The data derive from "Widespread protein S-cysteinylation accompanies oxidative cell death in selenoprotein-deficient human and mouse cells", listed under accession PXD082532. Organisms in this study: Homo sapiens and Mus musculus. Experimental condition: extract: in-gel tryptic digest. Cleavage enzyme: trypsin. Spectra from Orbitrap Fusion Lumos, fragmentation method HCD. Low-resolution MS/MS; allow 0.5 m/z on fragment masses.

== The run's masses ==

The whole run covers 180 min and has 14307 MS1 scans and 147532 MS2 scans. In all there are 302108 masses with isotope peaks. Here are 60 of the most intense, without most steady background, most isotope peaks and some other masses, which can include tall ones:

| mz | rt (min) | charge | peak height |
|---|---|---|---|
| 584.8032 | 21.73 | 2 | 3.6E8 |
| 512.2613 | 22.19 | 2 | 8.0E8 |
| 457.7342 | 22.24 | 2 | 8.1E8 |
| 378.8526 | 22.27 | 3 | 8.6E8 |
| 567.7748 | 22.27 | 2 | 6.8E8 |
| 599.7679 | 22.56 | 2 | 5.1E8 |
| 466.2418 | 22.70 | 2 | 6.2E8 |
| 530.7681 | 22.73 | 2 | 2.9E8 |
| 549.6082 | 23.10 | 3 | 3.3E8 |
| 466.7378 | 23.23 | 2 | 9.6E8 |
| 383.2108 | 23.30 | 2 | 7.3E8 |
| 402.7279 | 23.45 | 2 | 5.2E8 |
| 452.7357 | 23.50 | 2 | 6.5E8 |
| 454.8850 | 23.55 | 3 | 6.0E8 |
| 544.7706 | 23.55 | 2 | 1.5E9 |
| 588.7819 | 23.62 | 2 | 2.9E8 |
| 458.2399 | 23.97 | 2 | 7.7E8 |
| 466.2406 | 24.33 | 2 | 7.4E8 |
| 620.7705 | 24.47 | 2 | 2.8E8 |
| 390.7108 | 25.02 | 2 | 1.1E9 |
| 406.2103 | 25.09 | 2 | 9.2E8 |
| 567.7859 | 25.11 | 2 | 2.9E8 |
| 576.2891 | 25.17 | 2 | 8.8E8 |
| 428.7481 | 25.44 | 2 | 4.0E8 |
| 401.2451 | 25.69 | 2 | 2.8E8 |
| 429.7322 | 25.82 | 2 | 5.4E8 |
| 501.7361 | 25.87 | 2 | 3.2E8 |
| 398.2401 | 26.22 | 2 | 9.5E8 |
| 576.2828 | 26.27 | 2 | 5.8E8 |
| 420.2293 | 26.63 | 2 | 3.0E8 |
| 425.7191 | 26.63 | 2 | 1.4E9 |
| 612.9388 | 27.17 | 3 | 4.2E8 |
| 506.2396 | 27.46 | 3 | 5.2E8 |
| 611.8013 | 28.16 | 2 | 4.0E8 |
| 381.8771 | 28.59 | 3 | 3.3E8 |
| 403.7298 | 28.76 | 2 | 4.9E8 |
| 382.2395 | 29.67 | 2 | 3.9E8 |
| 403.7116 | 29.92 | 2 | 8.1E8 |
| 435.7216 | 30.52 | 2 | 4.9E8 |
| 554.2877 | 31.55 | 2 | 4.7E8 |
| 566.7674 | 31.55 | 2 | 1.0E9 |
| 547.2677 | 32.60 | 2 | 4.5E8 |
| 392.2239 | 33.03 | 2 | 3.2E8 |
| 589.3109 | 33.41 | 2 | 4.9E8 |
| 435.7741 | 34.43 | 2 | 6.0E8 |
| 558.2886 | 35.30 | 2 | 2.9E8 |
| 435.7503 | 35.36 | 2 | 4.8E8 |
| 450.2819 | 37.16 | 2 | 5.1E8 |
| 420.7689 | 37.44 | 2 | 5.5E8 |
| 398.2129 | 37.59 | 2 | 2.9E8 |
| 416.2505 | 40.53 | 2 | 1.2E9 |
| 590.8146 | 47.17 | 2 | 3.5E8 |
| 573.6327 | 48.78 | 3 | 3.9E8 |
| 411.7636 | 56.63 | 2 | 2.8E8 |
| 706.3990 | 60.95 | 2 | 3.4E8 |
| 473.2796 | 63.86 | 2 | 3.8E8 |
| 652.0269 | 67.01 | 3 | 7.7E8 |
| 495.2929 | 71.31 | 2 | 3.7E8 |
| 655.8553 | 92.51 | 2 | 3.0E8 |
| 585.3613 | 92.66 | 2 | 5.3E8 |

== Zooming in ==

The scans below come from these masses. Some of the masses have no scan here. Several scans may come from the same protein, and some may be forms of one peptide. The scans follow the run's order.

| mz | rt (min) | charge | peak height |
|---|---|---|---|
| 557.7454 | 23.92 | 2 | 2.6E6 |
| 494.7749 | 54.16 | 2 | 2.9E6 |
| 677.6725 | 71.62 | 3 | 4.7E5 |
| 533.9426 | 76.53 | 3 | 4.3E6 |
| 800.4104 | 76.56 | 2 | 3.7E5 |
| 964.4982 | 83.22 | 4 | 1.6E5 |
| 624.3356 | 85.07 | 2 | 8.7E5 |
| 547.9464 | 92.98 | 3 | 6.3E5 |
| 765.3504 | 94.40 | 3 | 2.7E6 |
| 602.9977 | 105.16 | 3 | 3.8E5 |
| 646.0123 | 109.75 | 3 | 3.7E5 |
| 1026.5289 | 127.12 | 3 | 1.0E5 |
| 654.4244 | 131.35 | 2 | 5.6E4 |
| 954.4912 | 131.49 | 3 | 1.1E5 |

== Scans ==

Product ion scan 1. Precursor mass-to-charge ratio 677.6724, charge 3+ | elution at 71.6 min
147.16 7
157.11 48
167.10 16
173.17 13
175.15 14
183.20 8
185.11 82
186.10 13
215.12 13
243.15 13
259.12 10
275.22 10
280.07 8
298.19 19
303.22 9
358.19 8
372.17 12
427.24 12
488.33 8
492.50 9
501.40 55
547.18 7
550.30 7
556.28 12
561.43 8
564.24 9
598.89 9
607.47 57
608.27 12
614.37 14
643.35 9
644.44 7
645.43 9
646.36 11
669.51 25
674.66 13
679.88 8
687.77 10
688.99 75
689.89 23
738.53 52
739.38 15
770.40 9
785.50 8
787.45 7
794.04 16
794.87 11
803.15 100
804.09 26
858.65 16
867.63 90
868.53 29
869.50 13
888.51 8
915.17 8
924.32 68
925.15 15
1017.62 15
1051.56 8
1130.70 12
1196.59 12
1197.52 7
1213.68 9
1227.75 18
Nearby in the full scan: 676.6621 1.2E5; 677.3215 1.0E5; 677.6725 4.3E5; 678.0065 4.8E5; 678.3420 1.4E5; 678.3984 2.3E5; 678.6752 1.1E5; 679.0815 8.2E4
Matched peaks:
a2 or y1-H2O 157.11
b2-H2O 167.10
y1 175.15
b2 185.11
b3 298.19
b4 427.24
y8++ 501.40
b5 556.28
y4 561.43
y10++ 607.47
y11-H2O++ 679.88
y11++ 688.99
y12++ 738.53
y6-NH3 770.40
y6 787.45
y13-H2O++ 794.04
y13++ 803.15
y14-H2O++ 858.65
y14++ 867.63
y7 888.51
y15++ 924.32
y10 1213.68
Shortlist:
- [Acetyl]-AALEEVYPDLTPEETRR | more likely than not
Source protein: 5'-3' exoribonuclease 2 (XRN2, Q9H0D6, Homo sapiens), if the peptide is right

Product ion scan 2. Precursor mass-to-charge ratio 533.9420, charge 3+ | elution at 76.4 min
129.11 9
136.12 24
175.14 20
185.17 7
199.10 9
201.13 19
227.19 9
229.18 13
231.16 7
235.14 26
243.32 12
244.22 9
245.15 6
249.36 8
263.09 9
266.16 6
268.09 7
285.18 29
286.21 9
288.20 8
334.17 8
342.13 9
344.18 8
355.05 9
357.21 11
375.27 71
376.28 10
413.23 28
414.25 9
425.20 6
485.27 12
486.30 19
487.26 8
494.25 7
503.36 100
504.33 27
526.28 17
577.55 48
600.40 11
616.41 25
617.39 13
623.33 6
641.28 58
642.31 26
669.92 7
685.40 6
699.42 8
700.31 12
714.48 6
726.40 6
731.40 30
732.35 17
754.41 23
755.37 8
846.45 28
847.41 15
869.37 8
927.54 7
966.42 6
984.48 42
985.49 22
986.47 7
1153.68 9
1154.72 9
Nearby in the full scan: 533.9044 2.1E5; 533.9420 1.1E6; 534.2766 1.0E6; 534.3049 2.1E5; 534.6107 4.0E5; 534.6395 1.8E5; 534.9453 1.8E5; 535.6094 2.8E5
Matched peaks:
y1 175.14
b2-NH3 268.09
b2 285.18
y2 288.20
y3-H2O or y6-H2O++ 357.21
y3 375.27
y3 13C 376.28
b3 413.23
b3 13C 414.25
y4-H2O or y12+++ 485.27
y4-NH3 486.30
y4-NH3 13C 487.26
y4 503.36
y4 13C 504.33
b4 526.28
y5 616.41
y5 13C 617.39
b5-H2O 623.33
b5 641.28
b5 13C 642.31
y6-NH3 714.48
y6 731.40
y6 13C 732.35
b6 754.41
b6 13C 755.37
y7 846.45
y7 13C 847.41
b7 869.37
b8-H2O 966.42
b8 984.48
b8 13C 985.49
Shortlist:
- FHQLDIDDLQSIR | almost certain
Source protein: Carbonyl reductase [NADPH] 1 (CBR1, P16152, Homo sapiens) (or a close relative)

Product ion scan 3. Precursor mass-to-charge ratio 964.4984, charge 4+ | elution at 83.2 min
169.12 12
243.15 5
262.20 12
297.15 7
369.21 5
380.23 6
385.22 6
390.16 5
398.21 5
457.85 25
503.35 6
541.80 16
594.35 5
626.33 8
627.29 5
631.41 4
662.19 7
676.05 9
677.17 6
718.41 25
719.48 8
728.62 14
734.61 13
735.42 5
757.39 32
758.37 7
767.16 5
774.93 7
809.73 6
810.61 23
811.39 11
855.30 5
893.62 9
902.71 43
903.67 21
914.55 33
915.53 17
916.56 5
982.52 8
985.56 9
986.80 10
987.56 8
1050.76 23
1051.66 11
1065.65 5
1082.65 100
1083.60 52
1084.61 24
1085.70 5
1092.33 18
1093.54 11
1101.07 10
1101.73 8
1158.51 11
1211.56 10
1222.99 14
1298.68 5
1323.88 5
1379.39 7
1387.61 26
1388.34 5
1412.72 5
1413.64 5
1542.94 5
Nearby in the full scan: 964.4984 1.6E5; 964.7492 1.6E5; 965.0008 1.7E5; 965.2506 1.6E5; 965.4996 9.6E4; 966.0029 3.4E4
Matched peaks:
y2 262.20
b3 385.22
y3 390.16
y8++ 457.85
y4 503.35
y10++ 541.80
b5 626.33
y5 631.41
b12++ 676.05
y6 718.41
y6 13C 719.48
b21+++ 734.61
b6 757.39
b6 13C 758.37
b14++ 774.93
b15++ 810.61
b17-H2O++ 893.62
b17++ 902.71
y8 914.55
y8 13C 915.53
b8 982.52
y9 985.56
b19++ 986.80
b20++ 1050.76
y10-NH3 1065.65
y10 1082.65
y10 13C 1083.60
b21-H2O++ 1092.33
b21++ 1101.07
y11 1211.56
y12 1298.68
b26++ 1387.61
y13 1412.72
y13 13C 1413.64
Shortlist:
- RVEIQMPKPAEAPTAPSPAQTLENSEPAPVSQLQSR | almost certain
Source protein: Septin-9 (SEPTIN9, Q9UHD8, Homo sapiens)

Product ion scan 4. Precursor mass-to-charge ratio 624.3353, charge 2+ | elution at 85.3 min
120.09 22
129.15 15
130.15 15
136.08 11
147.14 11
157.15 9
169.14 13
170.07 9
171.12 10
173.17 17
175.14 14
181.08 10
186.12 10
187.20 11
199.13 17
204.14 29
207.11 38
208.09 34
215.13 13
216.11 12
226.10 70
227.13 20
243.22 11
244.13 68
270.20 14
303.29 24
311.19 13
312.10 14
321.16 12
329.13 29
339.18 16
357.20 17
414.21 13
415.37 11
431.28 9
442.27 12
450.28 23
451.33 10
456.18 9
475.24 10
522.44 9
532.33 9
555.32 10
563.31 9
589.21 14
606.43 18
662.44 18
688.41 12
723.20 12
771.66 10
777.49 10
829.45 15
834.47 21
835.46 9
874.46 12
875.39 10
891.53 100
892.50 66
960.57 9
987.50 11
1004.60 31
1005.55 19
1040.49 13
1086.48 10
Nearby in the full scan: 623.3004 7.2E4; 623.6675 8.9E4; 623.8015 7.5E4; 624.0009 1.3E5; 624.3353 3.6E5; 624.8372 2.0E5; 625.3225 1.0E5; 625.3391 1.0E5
Matched peaks:
imm. F 120.09
y1-H2O or a1 129.15
y1 147.14
b1 157.15
y2-H2O 186.12
y2 204.14
b2-H2O 226.10
b2 244.13
y3 303.29
a3 329.13
b3-H2O 339.18
b3 357.20
b4 414.21
y4 450.28
y5 563.31
y6 662.44
y7 777.49
y8 834.47
y8 13C 835.46
y9-NH3 874.46
y9 891.53
y9 13C 892.50
y10 1004.60
y10 13C 1005.55
Shortlist:
- [Acetyl]-NSLGGDVLFVGK | highly likely
Source protein: 5'-3' exoribonuclease 2 (XRN2, Q9H0D6, Homo sapiens)

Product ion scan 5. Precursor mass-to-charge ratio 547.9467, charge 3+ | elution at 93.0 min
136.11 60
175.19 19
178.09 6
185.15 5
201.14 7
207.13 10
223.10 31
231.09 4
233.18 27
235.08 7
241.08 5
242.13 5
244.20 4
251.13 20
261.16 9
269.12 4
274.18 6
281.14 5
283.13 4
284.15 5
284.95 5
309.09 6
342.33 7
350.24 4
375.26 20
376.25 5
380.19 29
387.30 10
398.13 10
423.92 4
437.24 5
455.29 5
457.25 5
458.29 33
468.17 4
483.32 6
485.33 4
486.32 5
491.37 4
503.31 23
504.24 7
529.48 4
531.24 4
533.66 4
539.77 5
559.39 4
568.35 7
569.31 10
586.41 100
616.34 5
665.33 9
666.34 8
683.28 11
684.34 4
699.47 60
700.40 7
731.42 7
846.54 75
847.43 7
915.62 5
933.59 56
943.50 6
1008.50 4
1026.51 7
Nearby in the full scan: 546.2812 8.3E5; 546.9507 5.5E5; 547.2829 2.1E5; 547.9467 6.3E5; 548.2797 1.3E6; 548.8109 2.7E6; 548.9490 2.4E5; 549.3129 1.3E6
Against scan 2, this peptide measures about 42.01 Da heavier. The peaks in common include that scan's y1, y3, y4, y5, y6 and y7. Shifted by that mass: that scan's b3 to 455.29, b4 to 568.35, b5 to 683.28, b8 to 1026.51.
Matched peaks:
y1 175.19
y3 375.26
y3 13C 376.25
y7++ 423.92
b3-H2O 437.24
b3 455.29
y4-NH3 486.32
y4 503.31
y4 13C 504.24
b4 568.35
y5 616.34
b5-H2O 665.33
b5 683.28
b5 13C 684.34
y6 731.42
y7 846.54
y7 13C 847.43
b8-H2O 1008.50
b8 1026.51
Shortlist:
- [Acetyl]-FHQLDIDDLQSIR | more likely than not
Source protein: Carbonyl reductase [NADPH] 1 (CBR1, P16152, Homo sapiens) (or a close relative), if the peptide is right

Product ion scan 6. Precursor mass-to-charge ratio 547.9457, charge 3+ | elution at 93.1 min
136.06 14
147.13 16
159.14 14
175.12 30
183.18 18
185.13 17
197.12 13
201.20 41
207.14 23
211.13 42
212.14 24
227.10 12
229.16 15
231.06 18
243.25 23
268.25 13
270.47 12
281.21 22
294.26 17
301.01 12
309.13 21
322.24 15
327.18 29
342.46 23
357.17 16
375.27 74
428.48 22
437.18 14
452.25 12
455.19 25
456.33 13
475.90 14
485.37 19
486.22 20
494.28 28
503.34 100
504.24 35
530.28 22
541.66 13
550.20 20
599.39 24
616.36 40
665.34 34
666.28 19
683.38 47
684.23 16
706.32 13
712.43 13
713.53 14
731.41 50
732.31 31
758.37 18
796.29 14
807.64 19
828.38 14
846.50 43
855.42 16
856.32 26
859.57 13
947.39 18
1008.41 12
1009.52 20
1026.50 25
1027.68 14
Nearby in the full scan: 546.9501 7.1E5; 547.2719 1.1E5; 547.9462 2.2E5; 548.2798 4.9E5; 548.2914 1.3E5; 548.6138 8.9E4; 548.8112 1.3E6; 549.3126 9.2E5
Against scan 2, this peptide measures about 42.01 Da heavier. The peaks in common include scan 2's y1, y3, y4, y5, y6 and y7. Shifted by that mass: scan 2's b2 to 327.18, b3 to 455.19, b5 to 683.38, b8 to 1026.50.
Matched peaks:
y1 175.12
b2-H2O 309.13
b2 327.18
b5++ 342.46
y3 375.27
b3-H2O 437.18
b3 455.19
y4 503.34
y4 13C 504.24
y5-NH3 599.39
y5 616.36
b5-H2O 665.34
b5 683.38
b5 13C 684.23
y6 731.41
y7 846.50
b8 1026.50
b8 13C 1027.68
Shortlist:
- [Acetyl]-FHQLDIDDLQSIR | about even
Source protein: Carbonyl reductase [NADPH] 1 (CBR1, P16152, Homo sapiens) (or a close relative), if the peptide is right

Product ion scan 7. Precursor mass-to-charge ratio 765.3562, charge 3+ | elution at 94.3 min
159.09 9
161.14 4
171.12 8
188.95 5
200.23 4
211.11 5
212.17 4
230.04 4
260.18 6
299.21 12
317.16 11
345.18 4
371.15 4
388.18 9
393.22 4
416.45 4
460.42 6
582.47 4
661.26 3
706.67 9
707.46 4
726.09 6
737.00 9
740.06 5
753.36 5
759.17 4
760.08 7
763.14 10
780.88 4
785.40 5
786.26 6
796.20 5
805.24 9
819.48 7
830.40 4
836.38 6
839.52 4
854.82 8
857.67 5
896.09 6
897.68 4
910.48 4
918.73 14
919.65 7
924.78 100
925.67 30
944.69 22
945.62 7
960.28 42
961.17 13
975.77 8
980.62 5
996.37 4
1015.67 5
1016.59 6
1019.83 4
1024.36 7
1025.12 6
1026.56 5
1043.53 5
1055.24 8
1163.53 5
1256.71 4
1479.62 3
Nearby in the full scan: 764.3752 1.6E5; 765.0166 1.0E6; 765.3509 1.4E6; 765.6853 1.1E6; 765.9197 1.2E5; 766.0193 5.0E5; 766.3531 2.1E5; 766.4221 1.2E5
Matched peaks:
imm. W 159.09
a3 317.16
b3 345.18
y8++ 582.47
y12++ 805.24
y13++ 854.82
y14++ 918.73
y15++ 975.77
y7 1026.56
y8 1163.53
y11 1479.62
Shortlist:
- WGTIEVENTTHC[Nethylmaleimide]EFAYLR | highly likely
Source protein: Septin-9 (SEPTIN9, Q9UHD8, Homo sapiens)

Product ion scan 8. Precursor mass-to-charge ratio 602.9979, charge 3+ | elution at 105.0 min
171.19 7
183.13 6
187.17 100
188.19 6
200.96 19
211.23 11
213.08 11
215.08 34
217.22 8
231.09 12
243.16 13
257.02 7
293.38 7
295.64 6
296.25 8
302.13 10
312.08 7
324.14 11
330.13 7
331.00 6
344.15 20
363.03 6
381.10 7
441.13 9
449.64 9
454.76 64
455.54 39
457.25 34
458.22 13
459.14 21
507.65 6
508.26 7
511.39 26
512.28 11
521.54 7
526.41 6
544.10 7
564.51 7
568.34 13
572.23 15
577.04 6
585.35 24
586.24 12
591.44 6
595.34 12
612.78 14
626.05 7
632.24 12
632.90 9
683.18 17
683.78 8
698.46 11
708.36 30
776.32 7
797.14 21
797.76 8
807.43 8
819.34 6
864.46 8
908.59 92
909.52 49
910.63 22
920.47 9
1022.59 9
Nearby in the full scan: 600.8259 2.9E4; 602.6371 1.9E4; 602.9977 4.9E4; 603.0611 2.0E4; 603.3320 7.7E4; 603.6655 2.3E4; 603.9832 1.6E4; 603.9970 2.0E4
Matched peaks:
a2 187.17
b2 215.08
y5++ 293.38
y8++ 454.76
y4 457.25
y4 13C 458.22
y9++ 511.39
b4 544.10
y5-NH3 or y10++ 568.34
y5 585.35
y5 13C 586.24
y11++ 632.24
y12++ 683.18
y6 698.46
y13++ 797.14
y8 908.59
y8 13C 909.52
Shortlist:
- DVC[Nethylmaleimide]TELLPLIKPQGR | almost certain
Source protein: Carbonyl reductase [NADPH] 1 (CBR1, P16152, Homo sapiens)

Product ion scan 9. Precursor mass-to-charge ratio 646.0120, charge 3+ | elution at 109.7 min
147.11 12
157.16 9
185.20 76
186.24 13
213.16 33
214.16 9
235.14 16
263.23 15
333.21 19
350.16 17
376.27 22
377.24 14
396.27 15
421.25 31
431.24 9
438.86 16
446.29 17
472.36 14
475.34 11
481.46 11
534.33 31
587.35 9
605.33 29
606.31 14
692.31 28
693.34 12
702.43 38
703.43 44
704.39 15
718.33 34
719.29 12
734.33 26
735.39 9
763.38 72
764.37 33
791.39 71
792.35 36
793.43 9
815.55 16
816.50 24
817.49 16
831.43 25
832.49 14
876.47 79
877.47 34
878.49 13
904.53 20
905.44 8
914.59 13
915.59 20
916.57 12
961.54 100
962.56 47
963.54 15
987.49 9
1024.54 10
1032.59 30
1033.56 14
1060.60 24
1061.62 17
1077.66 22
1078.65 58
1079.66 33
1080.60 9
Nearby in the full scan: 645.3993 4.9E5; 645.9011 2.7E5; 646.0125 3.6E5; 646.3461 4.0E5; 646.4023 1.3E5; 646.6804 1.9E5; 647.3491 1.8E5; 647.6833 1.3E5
Matched peaks: no assignments
Shortlist: unassigned

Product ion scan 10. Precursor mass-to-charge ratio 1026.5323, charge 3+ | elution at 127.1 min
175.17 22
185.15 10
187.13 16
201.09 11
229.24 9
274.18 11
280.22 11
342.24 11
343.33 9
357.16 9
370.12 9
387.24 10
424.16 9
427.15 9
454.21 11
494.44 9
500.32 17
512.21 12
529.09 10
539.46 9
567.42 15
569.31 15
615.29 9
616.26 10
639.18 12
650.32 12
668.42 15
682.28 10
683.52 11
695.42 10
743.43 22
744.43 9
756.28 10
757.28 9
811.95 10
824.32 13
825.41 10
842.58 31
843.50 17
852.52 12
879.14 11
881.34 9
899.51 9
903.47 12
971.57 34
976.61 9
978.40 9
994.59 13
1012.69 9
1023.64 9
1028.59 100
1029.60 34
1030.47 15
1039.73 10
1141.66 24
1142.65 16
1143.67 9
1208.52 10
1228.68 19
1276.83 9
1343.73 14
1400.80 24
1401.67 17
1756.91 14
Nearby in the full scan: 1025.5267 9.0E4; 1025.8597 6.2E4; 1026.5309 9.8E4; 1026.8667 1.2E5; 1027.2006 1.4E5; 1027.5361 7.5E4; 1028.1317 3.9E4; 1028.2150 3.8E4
Matched peaks:
y1 175.17
a2 187.13
y2 274.18
y3 387.24
y4 500.32
b5 512.21
b6 569.31
y5 or y11++ 615.29
b7-H2O 650.32
b7 668.42
y6 743.43
y6 13C 744.43
y7 842.58
y7 13C 843.50
y15++ 879.14
y8 971.57
y9 1028.59
y9 13C 1029.60
y10 1141.66
y10 13C 1142.65
y11 1228.68
y12 1343.73
y13 1400.80
y13 13C 1401.67
y15 1756.91
Shortlist:
- DVPSLGVLQEGLLC[Nethylmaleimide]QGDSLGEVQDLLVR | almost certain
Source protein: Bromodomain adjacent to zinc finger domain protein 2A (BAZ2A, Q9UIF9, Homo sapiens)

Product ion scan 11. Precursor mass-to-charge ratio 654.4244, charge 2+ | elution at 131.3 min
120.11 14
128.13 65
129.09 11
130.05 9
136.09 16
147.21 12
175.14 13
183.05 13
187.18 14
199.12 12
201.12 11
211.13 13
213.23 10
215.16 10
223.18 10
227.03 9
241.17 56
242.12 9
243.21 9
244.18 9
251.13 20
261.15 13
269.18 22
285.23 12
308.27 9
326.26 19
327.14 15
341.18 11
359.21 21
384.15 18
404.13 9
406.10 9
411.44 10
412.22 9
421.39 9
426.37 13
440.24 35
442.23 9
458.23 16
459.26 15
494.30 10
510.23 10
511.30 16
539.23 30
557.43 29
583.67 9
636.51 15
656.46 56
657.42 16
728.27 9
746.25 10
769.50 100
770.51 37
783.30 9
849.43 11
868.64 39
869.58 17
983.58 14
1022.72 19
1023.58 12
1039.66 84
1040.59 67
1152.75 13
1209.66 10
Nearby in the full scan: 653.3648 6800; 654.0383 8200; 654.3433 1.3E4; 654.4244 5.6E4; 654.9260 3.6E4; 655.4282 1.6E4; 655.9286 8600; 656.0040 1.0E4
Matched peaks:
a1 128.13
y1 175.14
a2 241.17
b2-H2O 251.13
b2 269.18
b3-H2O 308.27
b3 326.26
y3-H2O 341.18
y3 359.21
b4 440.24
y4 458.23
a5 511.30
b5 539.23
y5 557.43
y6 656.46
y6 13C 657.42
y7 769.50
y7 13C 770.51
y8 868.64
y8 13C 869.58
y10 1039.66
y10 13C 1040.59
y11 1152.75
Shortlist:
- [Acetyl]-LLGNVLVVVLAR | highly likely
Source protein: Hemoglobin fetal subunit beta (P02081, Bos taurus) (or a close relative), a common contaminant

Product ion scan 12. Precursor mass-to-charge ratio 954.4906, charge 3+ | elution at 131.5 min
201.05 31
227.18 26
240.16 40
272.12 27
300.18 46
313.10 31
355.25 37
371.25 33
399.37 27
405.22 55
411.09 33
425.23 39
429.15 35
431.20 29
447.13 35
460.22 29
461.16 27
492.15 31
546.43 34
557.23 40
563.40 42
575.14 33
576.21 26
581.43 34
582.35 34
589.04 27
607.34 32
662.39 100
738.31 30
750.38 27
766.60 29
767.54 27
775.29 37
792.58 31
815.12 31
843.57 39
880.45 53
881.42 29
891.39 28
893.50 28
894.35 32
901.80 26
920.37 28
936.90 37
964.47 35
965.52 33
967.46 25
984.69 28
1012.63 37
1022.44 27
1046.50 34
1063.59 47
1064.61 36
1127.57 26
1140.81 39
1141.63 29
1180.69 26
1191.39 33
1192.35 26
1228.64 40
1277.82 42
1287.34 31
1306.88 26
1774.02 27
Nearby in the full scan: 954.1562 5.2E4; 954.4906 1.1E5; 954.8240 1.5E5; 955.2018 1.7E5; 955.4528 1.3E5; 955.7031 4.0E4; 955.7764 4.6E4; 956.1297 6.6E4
Matched peaks:
b6-H2O 563.40
y5 575.14
b6 581.43
y10++ 589.04
b15++ 792.58
b10 893.50
y8 964.47
y16++ 984.69
b11-H2O 1022.44
y9 1063.59
y9 13C 1064.61
b12 1127.57
y20++ 1140.81
y11 1277.82
Shortlist:
- VPGLTLPSGAFSDC[Nethylmaleimide]LTIVEFLHSFGK isolated at M+1 | highly likely
Source protein: Bromodomain adjacent to zinc finger domain protein 2A (BAZ2A, Q9UIF9, Homo sapiens)

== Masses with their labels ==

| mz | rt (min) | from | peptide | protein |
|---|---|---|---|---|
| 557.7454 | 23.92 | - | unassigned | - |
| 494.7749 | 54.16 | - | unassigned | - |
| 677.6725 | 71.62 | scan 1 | [Acetyl]-AALEEVYPDLTPEETRR (uncertain) | XRN2, if the peptide is right |
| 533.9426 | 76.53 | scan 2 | FHQLDIDDLQSIR | CBR1 (or a close relative) |
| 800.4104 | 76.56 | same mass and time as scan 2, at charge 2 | FHQLDIDDLQSIR | CBR1 (or a close relative) |
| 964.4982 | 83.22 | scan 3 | RVEIQMPKPAEAPTAPSPAQTLENSEPAPVSQLQSR | SEPTIN9 |
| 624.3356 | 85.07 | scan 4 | [Acetyl]-NSLGGDVLFVGK | XRN2 |
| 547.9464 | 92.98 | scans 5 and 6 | [Acetyl]-FHQLDIDDLQSIR (uncertain) | CBR1 (or a close relative), if the peptide is right |
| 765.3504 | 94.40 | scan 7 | WGTIEVENTTHC[Nethylmaleimide]EFAYLR | SEPTIN9 |
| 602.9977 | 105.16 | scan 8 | DVC[Nethylmaleimide]TELLPLIKPQGR | CBR1 |
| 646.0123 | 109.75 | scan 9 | unassigned | - |
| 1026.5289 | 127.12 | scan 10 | DVPSLGVLQEGLLC[Nethylmaleimide]QGDSLGEVQDLLVR | BAZ2A |
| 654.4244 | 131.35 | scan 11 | [Acetyl]-LLGNVLVVVLAR | Hemoglobin fetal subunit beta (P02081) of Bos taurus (or a close relative), a contaminant |
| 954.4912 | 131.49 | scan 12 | VPGLTLPSGAFSDC[Nethylmaleimide]LTIVEFLHSFGK isolated at M+1 | BAZ2A |

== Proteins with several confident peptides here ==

- Scans 2 and 8: 2 peptides of Carbonyl reductase [NADPH] 1 (CBR1, P16152, Homo sapiens). These scans cover residues 59-71 and 120-134 of its 277 residues. 1 of the peptides could also come from a close relative. Scans 5 and 6 may belong here too.
- Scans 3 and 7: 2 peptides of Septin-9 (SEPTIN9, Q9UHD8, Homo sapiens). These scans cover residues 187-222 and 520-537 of its 586 residues.
- Scans 10 and 12: 2 peptides of Bromodomain adjacent to zinc finger domain protein 2A (BAZ2A, Q9UIF9, Homo sapiens). These scans cover residues 841-866 and 875-902 of its 1905 residues.